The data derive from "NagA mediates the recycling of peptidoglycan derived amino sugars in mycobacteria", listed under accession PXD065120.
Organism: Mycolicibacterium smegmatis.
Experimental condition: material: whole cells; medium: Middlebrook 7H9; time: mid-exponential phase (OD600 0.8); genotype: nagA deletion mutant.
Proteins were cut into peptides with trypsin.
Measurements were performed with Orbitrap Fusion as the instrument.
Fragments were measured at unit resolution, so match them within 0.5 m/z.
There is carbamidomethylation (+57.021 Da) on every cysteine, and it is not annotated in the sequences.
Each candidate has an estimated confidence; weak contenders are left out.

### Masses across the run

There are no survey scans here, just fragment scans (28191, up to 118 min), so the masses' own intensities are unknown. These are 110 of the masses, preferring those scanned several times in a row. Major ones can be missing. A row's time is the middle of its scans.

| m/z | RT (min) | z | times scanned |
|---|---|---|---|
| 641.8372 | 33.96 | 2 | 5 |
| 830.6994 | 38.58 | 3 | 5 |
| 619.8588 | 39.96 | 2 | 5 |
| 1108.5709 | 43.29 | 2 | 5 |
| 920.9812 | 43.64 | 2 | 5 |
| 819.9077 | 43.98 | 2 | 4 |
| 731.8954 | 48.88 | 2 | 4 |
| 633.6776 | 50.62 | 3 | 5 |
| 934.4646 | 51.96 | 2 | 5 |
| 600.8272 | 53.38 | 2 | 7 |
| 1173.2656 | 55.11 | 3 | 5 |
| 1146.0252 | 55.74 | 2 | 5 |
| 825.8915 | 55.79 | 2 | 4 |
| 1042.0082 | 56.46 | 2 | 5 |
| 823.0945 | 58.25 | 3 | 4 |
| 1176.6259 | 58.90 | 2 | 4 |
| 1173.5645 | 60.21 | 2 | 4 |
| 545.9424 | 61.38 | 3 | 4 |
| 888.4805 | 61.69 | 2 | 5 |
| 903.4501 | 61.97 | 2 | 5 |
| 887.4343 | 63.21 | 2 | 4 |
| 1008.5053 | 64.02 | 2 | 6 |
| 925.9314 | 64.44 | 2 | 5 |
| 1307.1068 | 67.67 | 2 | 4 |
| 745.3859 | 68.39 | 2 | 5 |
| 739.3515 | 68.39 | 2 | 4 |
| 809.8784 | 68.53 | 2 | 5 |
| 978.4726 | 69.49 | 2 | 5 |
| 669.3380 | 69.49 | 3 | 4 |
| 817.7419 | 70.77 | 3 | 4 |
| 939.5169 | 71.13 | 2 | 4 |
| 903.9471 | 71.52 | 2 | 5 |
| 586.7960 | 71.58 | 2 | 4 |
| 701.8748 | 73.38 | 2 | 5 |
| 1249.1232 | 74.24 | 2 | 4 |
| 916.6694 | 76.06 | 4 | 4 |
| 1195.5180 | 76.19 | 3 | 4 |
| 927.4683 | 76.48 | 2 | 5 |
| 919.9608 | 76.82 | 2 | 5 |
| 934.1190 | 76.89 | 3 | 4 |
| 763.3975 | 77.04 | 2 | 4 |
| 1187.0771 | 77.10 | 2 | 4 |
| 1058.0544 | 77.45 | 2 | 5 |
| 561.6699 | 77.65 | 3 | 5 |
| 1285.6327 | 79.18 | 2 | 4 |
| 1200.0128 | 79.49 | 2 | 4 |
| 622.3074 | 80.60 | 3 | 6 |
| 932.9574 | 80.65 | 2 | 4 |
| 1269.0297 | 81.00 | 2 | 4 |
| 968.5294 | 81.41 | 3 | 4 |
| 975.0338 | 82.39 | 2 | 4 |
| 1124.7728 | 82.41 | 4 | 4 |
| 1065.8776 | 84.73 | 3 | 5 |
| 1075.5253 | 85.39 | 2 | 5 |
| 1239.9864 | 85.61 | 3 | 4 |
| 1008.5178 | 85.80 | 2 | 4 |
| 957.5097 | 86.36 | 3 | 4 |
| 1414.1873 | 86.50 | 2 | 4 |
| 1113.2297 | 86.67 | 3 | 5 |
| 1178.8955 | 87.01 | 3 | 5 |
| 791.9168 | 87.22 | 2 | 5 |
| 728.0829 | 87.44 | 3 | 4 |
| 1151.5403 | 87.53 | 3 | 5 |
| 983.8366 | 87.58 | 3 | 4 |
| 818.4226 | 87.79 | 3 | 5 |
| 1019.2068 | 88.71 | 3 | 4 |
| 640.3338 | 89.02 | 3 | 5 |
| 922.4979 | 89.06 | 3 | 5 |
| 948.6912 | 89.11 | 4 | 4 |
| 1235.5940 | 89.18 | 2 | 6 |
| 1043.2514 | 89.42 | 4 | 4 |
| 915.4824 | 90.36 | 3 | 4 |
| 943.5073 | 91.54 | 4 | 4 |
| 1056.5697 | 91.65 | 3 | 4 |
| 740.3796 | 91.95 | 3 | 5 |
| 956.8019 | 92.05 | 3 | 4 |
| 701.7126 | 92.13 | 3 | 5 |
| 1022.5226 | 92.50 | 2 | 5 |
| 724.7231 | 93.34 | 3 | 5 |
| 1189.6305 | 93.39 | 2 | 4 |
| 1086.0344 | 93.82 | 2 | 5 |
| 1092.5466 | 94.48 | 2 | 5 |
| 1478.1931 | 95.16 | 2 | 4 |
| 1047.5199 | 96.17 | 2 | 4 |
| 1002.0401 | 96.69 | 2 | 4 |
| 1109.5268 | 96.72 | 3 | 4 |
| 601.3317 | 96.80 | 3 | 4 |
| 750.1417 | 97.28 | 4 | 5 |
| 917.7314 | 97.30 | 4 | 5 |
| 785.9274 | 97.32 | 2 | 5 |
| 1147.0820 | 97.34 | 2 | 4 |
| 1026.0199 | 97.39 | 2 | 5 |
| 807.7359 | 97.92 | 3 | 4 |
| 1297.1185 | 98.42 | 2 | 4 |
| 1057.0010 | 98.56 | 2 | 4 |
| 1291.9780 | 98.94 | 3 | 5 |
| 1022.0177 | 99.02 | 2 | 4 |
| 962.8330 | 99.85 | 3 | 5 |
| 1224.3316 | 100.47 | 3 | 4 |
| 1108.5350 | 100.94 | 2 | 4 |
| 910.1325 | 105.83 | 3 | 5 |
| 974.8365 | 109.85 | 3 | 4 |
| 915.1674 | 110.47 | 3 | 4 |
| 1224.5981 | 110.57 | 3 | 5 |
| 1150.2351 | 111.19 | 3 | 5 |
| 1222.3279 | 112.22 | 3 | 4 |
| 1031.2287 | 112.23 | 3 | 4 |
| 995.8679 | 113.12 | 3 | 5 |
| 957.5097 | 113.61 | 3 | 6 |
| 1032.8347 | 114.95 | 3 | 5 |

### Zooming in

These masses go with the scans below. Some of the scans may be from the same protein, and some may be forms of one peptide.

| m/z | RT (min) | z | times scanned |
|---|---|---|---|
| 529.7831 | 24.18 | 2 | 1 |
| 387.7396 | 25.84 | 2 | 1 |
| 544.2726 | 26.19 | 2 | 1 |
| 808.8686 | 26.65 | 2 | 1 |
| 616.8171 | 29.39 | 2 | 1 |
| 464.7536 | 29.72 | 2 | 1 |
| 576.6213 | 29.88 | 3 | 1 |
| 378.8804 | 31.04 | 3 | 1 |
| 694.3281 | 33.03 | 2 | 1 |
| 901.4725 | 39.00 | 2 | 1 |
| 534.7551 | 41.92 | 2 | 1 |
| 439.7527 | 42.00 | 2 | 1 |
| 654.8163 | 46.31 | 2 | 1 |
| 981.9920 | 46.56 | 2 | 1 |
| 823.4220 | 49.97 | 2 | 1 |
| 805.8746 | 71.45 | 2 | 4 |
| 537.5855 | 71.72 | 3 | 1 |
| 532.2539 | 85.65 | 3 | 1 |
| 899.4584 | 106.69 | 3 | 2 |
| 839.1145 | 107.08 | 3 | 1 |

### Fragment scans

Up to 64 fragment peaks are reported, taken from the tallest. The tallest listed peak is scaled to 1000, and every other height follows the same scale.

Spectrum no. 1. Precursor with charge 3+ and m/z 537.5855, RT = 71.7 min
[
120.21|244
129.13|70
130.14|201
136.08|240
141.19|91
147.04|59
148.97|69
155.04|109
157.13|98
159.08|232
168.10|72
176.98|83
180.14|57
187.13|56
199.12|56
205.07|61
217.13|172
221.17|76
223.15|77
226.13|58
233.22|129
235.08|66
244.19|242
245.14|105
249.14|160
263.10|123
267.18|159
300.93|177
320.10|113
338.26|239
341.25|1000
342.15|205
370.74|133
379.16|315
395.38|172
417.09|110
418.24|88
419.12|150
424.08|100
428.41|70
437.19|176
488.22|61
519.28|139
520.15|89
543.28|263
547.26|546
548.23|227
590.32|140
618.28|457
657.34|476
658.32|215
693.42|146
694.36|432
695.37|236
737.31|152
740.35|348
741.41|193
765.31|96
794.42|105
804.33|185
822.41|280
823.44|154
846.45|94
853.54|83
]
Marked peaks:
  120.21 imm. F
  136.08 imm. Y
  157.13 y1-H2O
  159.08 imm. W
  249.14 b2-H2O
  267.18 b2
  320.10 b3-H2O
  379.16 y3
  395.38 b7-H2O++
  437.19 b4
  657.34 y5
  658.32 y5 isotope
  694.36 b6
  695.37 b6 isotope
  804.33 y6
Top candidate: EHAVWALM[Oxidation]DYGFR
Conf.: almost certain
Other contenders: none

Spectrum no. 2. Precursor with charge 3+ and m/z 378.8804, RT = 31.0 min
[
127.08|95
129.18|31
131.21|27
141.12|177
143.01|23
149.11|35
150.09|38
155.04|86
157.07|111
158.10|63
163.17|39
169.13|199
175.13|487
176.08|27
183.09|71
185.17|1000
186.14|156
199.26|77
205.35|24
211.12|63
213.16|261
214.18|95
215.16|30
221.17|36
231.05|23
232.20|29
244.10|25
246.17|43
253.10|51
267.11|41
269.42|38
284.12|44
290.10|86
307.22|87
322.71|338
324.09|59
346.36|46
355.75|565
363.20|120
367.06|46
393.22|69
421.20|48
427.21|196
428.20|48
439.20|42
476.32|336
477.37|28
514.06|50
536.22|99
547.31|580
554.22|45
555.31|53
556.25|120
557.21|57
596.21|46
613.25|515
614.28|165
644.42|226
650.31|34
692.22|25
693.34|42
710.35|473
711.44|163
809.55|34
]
Marked peaks:
  157.07 y1-H2O
  175.13 y1
  185.17 a2
  213.16 b2
  290.10 y2
  307.22 y5++
  355.75 y6++
  427.21 y3
  428.20 y3 isotope
  556.25 y4
  557.21 y4 isotope
  613.25 y5
  614.28 y5 isotope
  710.35 y6
  711.44 y6 isotope
Top candidate: LVIVPGEHDR
Conf.: almost certain
Other contenders: none

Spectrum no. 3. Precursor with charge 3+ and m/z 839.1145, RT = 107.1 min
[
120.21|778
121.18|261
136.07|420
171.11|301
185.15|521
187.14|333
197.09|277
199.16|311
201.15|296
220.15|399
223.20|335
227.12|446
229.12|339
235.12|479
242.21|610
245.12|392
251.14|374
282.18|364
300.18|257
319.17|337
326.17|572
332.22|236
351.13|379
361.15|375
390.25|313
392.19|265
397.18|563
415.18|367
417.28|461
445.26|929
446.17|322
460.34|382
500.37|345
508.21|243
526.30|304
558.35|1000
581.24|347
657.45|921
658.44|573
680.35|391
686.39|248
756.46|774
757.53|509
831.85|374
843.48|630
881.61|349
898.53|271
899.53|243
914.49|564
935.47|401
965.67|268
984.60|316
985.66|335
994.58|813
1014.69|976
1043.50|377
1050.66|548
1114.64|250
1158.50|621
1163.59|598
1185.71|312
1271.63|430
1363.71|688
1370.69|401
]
Marked peaks:
  120.21 imm. F
  187.14 b2
  300.18 b3
  415.18 b4
  417.28 y3-H2O
  831.85 y15++
  881.61 y16++
  935.47 y8
  994.58 y18++
  1050.66 y9
  1114.64 b21++
  1163.59 y10
  1363.71 y12
Top candidate: EGLDLPEVSLVSILDADKEGFLR
Conf.: almost certain
Other contenders: none

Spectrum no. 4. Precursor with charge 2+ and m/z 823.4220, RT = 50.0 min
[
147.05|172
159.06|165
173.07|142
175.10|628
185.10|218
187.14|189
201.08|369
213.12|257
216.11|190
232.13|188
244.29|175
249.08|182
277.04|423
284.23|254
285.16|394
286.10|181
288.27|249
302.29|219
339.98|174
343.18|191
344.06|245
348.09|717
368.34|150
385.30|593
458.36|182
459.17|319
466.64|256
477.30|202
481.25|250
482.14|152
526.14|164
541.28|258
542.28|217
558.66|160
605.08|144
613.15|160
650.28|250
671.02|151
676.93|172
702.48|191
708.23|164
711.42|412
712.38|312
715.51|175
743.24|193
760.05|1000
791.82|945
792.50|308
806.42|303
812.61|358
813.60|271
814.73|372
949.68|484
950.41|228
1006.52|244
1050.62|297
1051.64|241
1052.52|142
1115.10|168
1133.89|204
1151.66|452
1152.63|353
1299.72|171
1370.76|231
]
Marked peaks:
  175.10 y1
  249.08 a2
  277.04 b2
  288.27 y2
  348.09 b3
  385.30 y3
  477.30 b4-H2O
  541.28 y5
  711.42 y7
  812.61 y8
  814.73 precursor-H2O++
  949.68 y9
  1050.62 y10
  1051.64 y10 isotope
  1151.66 y11
  1152.63 y11 isotope
Top candidate: M[Oxidation]EAFTTHTGIGVPLR
Conf.: almost certain
Other contenders: none

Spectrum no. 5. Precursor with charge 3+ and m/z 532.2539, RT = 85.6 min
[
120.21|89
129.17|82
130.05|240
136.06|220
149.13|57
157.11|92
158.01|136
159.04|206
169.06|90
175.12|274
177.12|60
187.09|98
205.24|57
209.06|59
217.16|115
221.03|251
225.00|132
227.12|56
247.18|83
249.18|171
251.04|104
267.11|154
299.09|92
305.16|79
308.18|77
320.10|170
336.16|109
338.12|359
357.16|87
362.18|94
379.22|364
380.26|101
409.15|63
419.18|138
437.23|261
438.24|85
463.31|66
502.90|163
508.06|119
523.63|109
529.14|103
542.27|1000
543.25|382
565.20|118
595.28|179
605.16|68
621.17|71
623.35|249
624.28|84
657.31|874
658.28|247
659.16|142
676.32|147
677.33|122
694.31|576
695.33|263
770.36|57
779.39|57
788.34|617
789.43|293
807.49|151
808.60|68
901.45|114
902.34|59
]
Against scan 1, the neutral mass is about 15.99 Da lighter. Shared peaks include scan 1's b2, b4, b6, y3 and y5. Moved by the same mass: that scan's y6 to 788.34.
Marked peaks:
  120.21 imm. F
  136.06 imm. Y
  157.11 y1-H2O
  159.04 imm. W
  175.12 y1
  267.11 b2
  305.16 y2-NH3
  320.10 b3-H2O
  338.12 b3
  362.18 y3-NH3
  379.22 y3
  380.26 y3 isotope
  409.15 a4
  419.18 b4-H2O
  437.23 b4
  438.24 b4 isotope
  542.27 y4
  543.25 y4 isotope
  595.28 a5
  623.35 b5
  624.28 b5 isotope
  657.31 y5
  658.28 y5 isotope
  676.32 b6-H2O
  694.31 b6
  695.33 b6 isotope
  770.36 y6-H2O
  788.34 y6
  807.49 b7
  808.60 b7 isotope
  901.45 y7
  902.34 y7 isotope
Top candidate: EHAVWALMDYGFR
Conf.: almost certain
Other contenders: none

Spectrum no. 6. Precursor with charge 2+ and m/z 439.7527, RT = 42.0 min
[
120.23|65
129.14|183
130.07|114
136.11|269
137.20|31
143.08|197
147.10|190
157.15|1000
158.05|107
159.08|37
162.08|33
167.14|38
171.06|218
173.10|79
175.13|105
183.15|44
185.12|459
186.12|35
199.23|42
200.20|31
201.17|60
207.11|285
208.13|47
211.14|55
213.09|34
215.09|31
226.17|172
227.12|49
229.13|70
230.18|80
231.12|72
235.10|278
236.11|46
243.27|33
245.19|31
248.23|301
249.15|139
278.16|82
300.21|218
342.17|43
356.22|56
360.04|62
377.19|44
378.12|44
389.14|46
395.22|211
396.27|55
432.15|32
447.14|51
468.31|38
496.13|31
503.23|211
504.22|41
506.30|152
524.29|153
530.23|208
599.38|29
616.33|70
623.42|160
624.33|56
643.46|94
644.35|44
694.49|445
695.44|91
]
Marked peaks:
  120.23 imm. F
  129.14 y1-H2O
  147.10 y1
  157.15 a2
  167.14 b2-H2O
  185.12 b2
  230.18 y2-H2O
  248.23 y2
  395.22 y3
  396.27 y3 isotope
  506.30 y4-H2O
  524.29 y4
  623.42 y5
  624.33 y5 isotope
  694.49 y6
  695.44 y6 isotope
Top candidate: ALAVEFTK
Conf.: almost certain
Other contenders: none

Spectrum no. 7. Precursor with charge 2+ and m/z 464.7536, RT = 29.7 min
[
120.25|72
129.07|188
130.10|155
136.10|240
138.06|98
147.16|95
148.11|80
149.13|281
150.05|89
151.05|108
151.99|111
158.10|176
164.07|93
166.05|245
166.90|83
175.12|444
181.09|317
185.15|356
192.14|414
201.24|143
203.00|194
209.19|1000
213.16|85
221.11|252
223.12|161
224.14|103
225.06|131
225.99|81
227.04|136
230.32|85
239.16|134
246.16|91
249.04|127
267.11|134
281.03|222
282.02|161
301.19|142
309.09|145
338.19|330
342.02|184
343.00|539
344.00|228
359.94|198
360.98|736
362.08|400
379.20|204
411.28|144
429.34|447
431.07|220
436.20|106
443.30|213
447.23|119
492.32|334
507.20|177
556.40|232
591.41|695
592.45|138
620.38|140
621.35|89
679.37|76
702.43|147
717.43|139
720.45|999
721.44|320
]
Marked peaks:
  120.25 imm. F
  158.10 y1-NH3
  175.12 y1
  181.09 a2
  209.19 b2
  338.19 b3
  360.98 y6++
  379.20 y3
  429.34 y7++
  492.32 y4
  591.41 y5
  592.45 y5 isotope
  702.43 y6-H2O
  720.45 y6
  721.44 y6 isotope
Top candidate: AHEVLGFR
Conf.: almost certain
Other contenders: none

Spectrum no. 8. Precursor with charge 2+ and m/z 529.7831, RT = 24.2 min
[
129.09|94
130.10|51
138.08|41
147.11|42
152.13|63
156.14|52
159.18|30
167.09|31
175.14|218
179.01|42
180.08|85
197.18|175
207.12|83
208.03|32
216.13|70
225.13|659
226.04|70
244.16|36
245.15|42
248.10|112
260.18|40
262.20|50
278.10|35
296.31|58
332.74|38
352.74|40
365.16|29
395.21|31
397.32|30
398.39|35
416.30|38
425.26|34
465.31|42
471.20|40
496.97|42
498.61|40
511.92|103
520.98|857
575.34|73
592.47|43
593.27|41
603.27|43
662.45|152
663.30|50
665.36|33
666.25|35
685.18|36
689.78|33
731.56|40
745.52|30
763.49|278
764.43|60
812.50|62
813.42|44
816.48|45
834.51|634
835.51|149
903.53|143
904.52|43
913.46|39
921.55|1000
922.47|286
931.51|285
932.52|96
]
Marked peaks:
  175.14 y1
  197.18 a2
  207.12 b2-H2O
  225.13 b2
  244.16 y2-H2O
  245.15 y2-NH3
  262.20 y2
  278.10 b3-H2O
  296.31 b3
  397.32 b4
  520.98 precursor-H2O++
  575.34 y5
  662.45 y6
  663.30 y6 isotope
  745.52 y7-H2O
  763.49 y7
  764.43 y7 isotope
  816.48 y8-H2O
  834.51 y8
  835.51 y8 isotope
  903.53 y9-H2O
  921.55 y9
  922.47 y9 isotope
Top candidate: HSATSSLLSR
Conf.: almost certain
Other contenders: none

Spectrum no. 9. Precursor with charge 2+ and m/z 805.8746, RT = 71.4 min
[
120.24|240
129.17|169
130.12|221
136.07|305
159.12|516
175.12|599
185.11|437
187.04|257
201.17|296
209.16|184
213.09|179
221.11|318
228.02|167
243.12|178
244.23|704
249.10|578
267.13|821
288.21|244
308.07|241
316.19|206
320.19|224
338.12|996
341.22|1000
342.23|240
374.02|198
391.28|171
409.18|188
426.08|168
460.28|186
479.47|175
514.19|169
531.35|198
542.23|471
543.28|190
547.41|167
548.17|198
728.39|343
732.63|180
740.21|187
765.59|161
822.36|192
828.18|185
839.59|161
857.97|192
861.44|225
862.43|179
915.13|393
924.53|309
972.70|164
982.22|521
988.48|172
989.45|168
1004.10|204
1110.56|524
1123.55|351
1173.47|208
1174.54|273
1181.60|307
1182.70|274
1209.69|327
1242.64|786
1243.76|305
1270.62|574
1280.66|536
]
Relative to scan 5, this peptide measures about 15.99 Da heavier. The peaks in common include that scan's b2, b3, y1 and y4.
Marked peaks:
  120.24 imm. F
  136.07 imm. Y
  159.12 imm. W
  175.12 y1
  249.10 b2-H2O
  267.13 b2
  320.19 b3-H2O
  338.12 b3
  409.18 a4
  542.23 y4
  543.28 y4 isotope
  988.48 y8
  1174.54 y9
Top candidate: EHAVWALM[Oxidation]DYGFR
Conf.: almost certain
Other contenders: none

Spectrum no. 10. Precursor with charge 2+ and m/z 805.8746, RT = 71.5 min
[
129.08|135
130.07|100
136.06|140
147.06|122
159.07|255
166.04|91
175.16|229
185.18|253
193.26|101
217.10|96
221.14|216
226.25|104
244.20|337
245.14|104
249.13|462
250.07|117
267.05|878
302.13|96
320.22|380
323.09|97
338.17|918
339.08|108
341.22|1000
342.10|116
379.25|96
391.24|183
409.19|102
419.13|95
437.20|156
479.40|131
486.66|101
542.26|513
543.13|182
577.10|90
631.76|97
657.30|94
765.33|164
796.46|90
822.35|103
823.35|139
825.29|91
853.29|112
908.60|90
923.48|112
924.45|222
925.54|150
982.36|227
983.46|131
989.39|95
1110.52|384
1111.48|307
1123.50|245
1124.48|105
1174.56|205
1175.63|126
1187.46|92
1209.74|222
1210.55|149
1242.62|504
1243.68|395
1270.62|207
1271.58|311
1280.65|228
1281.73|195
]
Same precursor as scan 9 and at about the same time. Shared peaks include that scan's b2, b3, y1, y4 and y9.
Marked peaks:
  136.06 imm. Y
  159.07 imm. W
  175.16 y1
  249.13 b2-H2O
  267.05 b2
  320.22 b3-H2O
  338.17 b3
  379.25 y3
  409.19 a4
  419.13 b4-H2O
  437.20 b4
  542.26 y4
  543.13 y4 isotope
  657.30 y5
  1174.56 y9
  1175.63 y9 isotope
  1271.58 b11-H2O
Top candidate: EHAVWALM[Oxidation]DYGFR
Conf.: almost certain
Other contenders: none

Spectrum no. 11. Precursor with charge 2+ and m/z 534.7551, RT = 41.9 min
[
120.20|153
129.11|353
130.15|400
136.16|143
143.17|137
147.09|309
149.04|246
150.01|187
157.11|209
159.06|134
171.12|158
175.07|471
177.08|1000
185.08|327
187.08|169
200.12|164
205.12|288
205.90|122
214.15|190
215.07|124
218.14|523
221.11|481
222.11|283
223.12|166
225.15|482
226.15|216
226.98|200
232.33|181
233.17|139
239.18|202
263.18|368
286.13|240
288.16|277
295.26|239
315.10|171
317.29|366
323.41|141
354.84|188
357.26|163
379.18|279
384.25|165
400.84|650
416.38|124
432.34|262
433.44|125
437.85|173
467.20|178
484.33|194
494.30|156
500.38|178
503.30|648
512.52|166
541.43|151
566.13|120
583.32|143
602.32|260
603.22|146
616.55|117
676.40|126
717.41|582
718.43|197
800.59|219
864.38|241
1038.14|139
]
Marked peaks:
  120.20 imm. F
  129.11 y1-H2O
  130.15 y1-NH3
  147.09 y1
  177.08 a2
  187.08 b2-H2O
  200.12 y2-H2O
  205.12 b2
  218.14 y2
  317.29 y3
  432.34 y4
  467.20 b4
  503.30 y5
  566.13 b5
  602.32 y6
  717.41 y7
  718.43 y7 isotope
  864.38 y8
Top candidate: GFM[Oxidation]DVADVAK
Conf.: almost certain
Other contenders: none

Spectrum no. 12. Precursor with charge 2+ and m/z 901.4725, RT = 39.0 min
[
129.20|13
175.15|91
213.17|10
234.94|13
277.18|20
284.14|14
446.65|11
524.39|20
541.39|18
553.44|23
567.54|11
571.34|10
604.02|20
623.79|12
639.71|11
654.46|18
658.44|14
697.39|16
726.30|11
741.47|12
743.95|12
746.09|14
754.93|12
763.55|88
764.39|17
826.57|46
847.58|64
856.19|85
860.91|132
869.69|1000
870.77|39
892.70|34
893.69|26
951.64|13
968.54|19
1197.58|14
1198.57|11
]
Marked peaks:
  175.15 y1
  763.55 y14++
  892.70 precursor-H2O++
Top candidate: M[Oxidation]EAFTTHTGIGVPLRR
Conf.: almost certain
Other contenders: none

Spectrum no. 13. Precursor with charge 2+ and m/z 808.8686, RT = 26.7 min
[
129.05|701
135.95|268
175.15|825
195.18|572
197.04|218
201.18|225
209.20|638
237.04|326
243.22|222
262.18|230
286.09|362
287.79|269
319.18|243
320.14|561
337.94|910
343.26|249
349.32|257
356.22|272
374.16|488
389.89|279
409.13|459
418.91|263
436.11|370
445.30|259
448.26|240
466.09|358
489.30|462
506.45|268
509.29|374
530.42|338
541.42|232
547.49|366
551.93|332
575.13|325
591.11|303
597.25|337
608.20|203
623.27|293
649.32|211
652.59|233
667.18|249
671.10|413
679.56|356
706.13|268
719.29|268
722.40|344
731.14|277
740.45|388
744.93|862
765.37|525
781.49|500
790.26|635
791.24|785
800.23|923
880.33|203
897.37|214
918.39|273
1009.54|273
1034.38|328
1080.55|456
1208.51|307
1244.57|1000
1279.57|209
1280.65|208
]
Marked peaks:
  175.15 y1
  201.18 b2
  262.18 y2
  320.14 b3-H2O
  409.13 b4
  489.30 y4
  509.29 a5
  608.20 b6
  719.29 b7-H2O
  800.23 precursor-H2O++
  880.33 y7
  1009.54 y8
  1080.55 y9
  1208.51 y10
  1279.57 y11
  1280.65 y11 isotope
Top candidate: AEHAQAEFEDVQSR
Conf.: almost certain
Other contenders: none

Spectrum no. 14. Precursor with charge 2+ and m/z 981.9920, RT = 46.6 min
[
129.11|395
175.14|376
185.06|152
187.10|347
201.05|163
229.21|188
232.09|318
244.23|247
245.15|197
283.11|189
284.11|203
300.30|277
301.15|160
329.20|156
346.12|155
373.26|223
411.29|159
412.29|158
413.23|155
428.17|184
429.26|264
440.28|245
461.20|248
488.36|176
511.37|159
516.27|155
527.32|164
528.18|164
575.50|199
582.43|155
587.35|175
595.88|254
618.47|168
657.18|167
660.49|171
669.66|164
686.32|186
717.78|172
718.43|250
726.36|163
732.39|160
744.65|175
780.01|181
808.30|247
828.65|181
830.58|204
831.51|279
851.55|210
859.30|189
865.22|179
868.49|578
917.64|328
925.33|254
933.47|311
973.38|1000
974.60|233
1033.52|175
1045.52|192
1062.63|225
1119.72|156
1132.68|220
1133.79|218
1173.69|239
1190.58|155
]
Marked peaks:
  175.14 y1
  201.05 a2
  229.21 b2
  300.30 b3
  428.17 b5
  488.36 y4
  511.37 b6-H2O
  595.88 y11++
  669.66 y12++
  933.47 y9
  973.38 precursor-H2O++
  1045.52 y10-NH3
  1062.63 y10
  1190.58 y11
Top candidate: LDAAGTPFKEGTSAELAER
Conf.: almost certain
Other contenders: none

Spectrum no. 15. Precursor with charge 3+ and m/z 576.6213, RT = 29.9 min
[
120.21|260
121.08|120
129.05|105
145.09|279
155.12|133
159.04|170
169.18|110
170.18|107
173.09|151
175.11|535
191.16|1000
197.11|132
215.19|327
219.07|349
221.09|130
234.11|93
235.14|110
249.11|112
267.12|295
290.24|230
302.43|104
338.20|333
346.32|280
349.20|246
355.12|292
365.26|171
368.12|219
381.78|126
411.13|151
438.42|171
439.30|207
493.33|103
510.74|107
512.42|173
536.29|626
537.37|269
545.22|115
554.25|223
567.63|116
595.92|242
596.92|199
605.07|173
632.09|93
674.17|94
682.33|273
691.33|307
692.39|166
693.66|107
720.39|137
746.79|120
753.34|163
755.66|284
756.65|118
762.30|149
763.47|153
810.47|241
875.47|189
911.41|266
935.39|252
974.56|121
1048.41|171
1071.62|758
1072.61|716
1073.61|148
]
Marked peaks:
  120.21 imm. F
  175.11 y1
  191.16 a2
  219.07 b2
  234.11 y3++
  290.24 b3
  338.20 y2
  346.32 y5++
  381.78 y6++
  438.42 y7++
  536.29 y9++
  554.25 y4
  605.07 y10++
  691.33 y5
  692.39 y5 isotope
  755.66 y13++
  762.30 y6
  875.47 y7
  974.56 y8
  1071.62 y9
Top candidate: AFATEHPVLAHSEYR
Conf.: almost certain
Other contenders: none

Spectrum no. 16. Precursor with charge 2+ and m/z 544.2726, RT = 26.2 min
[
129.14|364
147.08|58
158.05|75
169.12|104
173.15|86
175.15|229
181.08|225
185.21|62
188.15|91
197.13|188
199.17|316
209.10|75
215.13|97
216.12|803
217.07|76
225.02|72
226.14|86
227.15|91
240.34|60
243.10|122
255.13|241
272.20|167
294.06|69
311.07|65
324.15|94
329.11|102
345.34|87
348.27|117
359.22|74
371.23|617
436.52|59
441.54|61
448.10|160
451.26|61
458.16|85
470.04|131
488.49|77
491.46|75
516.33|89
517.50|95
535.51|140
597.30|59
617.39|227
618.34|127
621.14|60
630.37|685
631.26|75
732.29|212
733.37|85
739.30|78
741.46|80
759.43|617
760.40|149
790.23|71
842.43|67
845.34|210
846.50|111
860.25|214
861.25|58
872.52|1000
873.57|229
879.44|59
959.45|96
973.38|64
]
Marked peaks:
  158.05 y1-NH3
  175.15 y1
  188.15 a2
  199.17 b2-NH3
  216.12 b2
  255.13 y2-NH3
  272.20 y2
  311.07 b3-H2O
  329.11 b3
  371.23 y3
  458.16 b4
  535.51 precursor-H2O++
  630.37 y6
  631.26 y6 isotope
  759.43 y7
  760.40 y7 isotope
  872.52 y8
  873.57 y8 isotope
Top candidate: SQLESGDVPR
Conf.: almost certain
Other contenders: none

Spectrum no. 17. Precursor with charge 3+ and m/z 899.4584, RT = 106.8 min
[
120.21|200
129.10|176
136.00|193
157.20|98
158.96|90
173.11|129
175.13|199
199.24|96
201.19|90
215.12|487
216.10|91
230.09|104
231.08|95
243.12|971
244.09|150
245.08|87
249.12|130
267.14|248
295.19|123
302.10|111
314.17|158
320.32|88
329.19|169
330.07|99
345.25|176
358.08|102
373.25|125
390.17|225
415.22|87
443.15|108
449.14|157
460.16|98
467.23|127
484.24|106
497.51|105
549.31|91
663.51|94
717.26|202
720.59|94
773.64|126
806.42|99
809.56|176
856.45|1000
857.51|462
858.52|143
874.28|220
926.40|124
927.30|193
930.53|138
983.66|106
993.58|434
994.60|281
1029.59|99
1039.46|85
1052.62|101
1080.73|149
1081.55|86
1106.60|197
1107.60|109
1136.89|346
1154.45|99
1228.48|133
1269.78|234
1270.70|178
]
Marked peaks:
  120.21 imm. F
  136.00 imm. Y
  175.13 y1
  215.12 a2
  243.12 b2
  373.25 y3
  390.17 b3
  497.51 y9++
  773.64 y13++
  856.45 y8
  857.51 y8 isotope
  993.58 y9
  1080.73 y19++
  1106.60 y10
  1107.60 y10 isotope
  1269.78 y11
  1270.70 y11 isotope
Top candidate: IEFFGDEIEALYYLHPLTGDVVR
Conf.: almost certain
Other contenders: none

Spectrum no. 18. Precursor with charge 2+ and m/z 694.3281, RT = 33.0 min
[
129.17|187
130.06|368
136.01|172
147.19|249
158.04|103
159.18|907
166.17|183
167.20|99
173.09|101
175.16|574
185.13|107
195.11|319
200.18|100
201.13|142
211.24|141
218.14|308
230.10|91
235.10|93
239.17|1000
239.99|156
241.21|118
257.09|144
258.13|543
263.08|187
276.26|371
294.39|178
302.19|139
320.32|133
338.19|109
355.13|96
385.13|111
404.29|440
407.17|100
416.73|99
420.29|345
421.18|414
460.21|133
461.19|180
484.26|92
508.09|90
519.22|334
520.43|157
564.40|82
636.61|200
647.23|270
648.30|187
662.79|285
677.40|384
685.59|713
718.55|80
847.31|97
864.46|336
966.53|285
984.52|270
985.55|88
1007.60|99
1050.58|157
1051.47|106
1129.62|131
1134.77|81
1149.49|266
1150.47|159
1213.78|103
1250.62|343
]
Marked peaks:
  129.17 y1-H2O
  147.19 y1
  159.18 imm. W
  200.18 y2-H2O
  201.13 y2-NH3
  211.24 a2
  218.14 y2
  239.17 b2
  320.32 b3-H2O
  338.19 b3
  404.29 y3
  407.17 b4-H2O
  519.22 y4
  648.30 y5
  685.59 precursor-H2O++
  864.46 y7
  966.53 b9-H2O
  984.52 b9
  985.55 b9 isotope
  1050.58 y9
  1051.47 y9 isotope
  1149.49 y10
  1150.47 y10 isotope
  1250.62 y11
Top candidate: HTVSVTDEDWAK
Conf.: almost certain
Other contenders: none

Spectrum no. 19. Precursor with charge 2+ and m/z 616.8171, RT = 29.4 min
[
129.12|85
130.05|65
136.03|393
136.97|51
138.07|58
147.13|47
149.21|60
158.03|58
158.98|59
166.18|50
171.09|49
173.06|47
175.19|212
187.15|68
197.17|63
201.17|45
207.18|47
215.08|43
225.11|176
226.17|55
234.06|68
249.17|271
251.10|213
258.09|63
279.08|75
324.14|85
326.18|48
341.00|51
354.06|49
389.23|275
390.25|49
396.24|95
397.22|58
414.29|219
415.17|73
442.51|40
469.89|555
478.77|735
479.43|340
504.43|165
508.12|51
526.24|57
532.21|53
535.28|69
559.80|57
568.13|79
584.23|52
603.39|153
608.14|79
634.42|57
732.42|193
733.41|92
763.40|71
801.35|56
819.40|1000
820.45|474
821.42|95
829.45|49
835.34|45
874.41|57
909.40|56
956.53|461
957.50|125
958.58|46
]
Marked peaks:
  175.19 y1
  249.17 a2
  389.23 y3
  390.25 y3 isotope
  396.24 b3-H2O
  414.29 b3
  415.17 b3 isotope
  469.89 y8-H2O++
  478.77 y8++
  504.43 y4
  603.39 y5
  732.42 y6
  733.41 y6 isotope
  801.35 y7-H2O
  819.40 y7
  820.45 y7 isotope
  956.53 y8
  957.50 y8 isotope
Top candidate: YLHSEVDTLR
Conf.: almost certain
Other contenders: none

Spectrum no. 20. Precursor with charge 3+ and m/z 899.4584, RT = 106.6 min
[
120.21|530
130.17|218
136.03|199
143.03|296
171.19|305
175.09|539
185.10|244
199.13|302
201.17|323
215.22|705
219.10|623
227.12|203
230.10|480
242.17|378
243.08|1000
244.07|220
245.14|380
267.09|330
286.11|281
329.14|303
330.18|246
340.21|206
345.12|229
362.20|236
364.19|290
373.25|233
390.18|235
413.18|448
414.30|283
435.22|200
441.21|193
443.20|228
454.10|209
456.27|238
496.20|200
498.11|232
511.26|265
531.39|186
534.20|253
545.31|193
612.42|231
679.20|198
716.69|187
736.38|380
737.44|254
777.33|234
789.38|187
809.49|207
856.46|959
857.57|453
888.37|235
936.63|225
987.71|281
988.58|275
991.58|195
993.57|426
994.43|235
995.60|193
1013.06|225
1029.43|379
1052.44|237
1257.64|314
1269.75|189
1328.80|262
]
Same precursor as scan 17 and at about the same time. The peaks in common include that scan's b2, b3, y1, y3, y8, y9 and y11.
Marked peaks:
  120.21 imm. F
  136.03 imm. Y
  175.09 y1
  215.22 a2
  243.08 b2
  362.20 a3
  373.25 y3
  390.18 b3
  545.31 y5
  716.69 y12++
  856.46 y8
  857.57 y8 isotope
  993.57 y9
  1052.44 y18++ or a9
  1269.75 y11
Top candidate: IEFFGDEIEALYYLHPLTGDVVR
Conf.: almost certain
Other contenders: none

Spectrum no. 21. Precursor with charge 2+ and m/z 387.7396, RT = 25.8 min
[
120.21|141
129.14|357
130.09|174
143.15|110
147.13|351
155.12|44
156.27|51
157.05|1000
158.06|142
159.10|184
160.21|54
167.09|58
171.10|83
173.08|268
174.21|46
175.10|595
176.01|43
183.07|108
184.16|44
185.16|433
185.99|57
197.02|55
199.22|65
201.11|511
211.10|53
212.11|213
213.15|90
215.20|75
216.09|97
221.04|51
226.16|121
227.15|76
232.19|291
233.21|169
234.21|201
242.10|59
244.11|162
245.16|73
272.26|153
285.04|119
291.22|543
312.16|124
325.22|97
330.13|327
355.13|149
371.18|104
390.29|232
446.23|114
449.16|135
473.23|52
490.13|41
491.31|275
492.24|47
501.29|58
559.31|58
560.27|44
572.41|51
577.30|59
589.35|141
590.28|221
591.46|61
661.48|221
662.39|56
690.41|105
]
Marked peaks:
  129.14 y1-H2O
  147.13 y1
  157.05 a2
  167.09 b2-H2O
  185.16 b2
  234.21 y2
  291.22 y3
  390.29 y4
  473.23 y5-H2O
  491.31 y5
  492.24 y5 isotope
  572.41 y6-H2O
  590.28 y6
  591.46 y6 isotope
  661.48 y7
  662.39 y7 isotope
Top candidate: IAVTVGSK
Conf.: almost certain
Other contenders: none

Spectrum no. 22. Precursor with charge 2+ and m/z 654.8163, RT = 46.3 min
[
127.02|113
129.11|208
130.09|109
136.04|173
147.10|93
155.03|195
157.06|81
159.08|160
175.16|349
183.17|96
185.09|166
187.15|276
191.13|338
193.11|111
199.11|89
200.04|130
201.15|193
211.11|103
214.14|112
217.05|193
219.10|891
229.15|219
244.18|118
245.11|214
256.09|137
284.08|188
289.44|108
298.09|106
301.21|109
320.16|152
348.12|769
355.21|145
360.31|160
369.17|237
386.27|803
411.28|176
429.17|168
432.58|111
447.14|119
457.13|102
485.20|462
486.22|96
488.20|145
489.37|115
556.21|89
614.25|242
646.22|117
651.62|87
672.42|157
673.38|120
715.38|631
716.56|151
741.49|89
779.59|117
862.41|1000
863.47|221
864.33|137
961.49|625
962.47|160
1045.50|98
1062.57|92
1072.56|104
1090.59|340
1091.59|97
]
Marked peaks:
  157.06 y1-H2O
  175.16 y1
  191.13 a2
  201.15 b2-H2O
  214.14 y2-H2O
  219.10 b2
  320.16 a3
  348.12 b3
  369.17 y4-NH3
  386.27 y4
  429.17 b4-H2O
  447.14 b4
  485.20 y5
  486.22 y5 isotope
  614.25 y6
  715.38 y7
  716.56 y7 isotope
  862.41 y8
  863.47 y8 isotope
  961.49 y9
  962.47 y9 isotope
  1072.56 y10-H2O
  1090.59 y10
  1091.59 y10 isotope
Top candidate: M[Oxidation]AEVFTEVPGGR
Conf.: almost certain
Other contenders: none

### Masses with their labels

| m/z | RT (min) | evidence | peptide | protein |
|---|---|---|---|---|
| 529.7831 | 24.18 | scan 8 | HSATSSLLSR | uvrB |
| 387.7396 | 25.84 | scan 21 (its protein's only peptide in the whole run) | IAVTVGSK | Uncharacterized protein (I7GFQ3) (rests on one peptide) |
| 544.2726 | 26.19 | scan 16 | SQLESGDVPR | NAD-dependent epimerase/dehydratase (A0QR55) |
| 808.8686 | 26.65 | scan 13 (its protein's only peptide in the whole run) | AEHAQAEFEDVQSR | smc (rests on one peptide) |
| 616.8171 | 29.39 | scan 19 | YLHSEVDTLR | uvrB |
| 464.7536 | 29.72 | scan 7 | AHEVLGFR | NAD-dependent epimerase/dehydratase (A0QR55) |
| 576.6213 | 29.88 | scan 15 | AFATEHPVLAHSEYR | uvrB |
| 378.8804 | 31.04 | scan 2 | LVIVPGEHDR | Biphenyl-2,3-diol 1,2-dioxygenase (A0R522) |
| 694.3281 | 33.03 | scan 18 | HTVSVTDEDWAK | Short-chain dehydrogenase/reductase SDR (I7FPS4) |
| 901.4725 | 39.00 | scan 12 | M[Oxidation]EAFTTHTGIGVPLRR | leuD |
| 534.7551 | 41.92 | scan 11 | GFM[Oxidation]DVADVAK | Short-chain dehydrogenase/reductase SDR (I7FPS4) |
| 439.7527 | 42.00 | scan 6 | ALAVEFTK | Short-chain dehydrogenase/reductase SDR (I7FPS4) |
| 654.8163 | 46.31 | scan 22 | M[Oxidation]AEVFTEVPGGR | Short-chain dehydrogenase/reductase SDR (I7FPS4) |
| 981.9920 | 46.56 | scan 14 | LDAAGTPFKEGTSAELAER | Biphenyl-2,3-diol 1,2-dioxygenase (A0R522) |
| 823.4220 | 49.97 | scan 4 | M[Oxidation]EAFTTHTGIGVPLR | leuD |
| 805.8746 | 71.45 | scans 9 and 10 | EHAVWALM[Oxidation]DYGFR | leuD |
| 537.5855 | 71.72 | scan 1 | EHAVWALM[Oxidation]DYGFR | leuD |
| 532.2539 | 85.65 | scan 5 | EHAVWALMDYGFR | leuD |
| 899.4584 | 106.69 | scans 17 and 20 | IEFFGDEIEALYYLHPLTGDVVR | uvrB |
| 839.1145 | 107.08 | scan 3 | EGLDLPEVSLVSILDADKEGFLR | uvrB |

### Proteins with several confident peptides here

- Scans 1, 4, 5, 9, 10 and 12: 3 peptides of 3-isopropylmalate dehydratase small subunit (leuD, A0QUZ0). These scans cover residues 1-16 and 78-90 of its 197 residues.
- Scans 2 and 14: 2 peptides of Biphenyl-2,3-diol 1,2-dioxygenase (MSMEG_6036, A0R522). These scans cover residues 51-60 and 81-99 of its 299 residues.
- Scans 3, 8, 15, 17, 19 and 20: 5 peptides of UvrABC system protein B (uvrB, A0QYX0). These scans cover residues 19-33, 164-173, 253-275, 514-523 and 547-569 of its 736 residues.
- Scans 6, 11, 18 and 22: 4 peptides of Short-chain dehydrogenase/reductase SDR (MSMEI_4257, I7FPS4). These scans cover residues 43-54, 94-105, 163-170 and 210-219 of its 246 residues.
- Scans 7 and 16: 2 peptides of NAD-dependent epimerase/dehydratase (MSMEG_0991, A0QR55). These scans cover residues 226-235 and 320-327 of its 346 residues.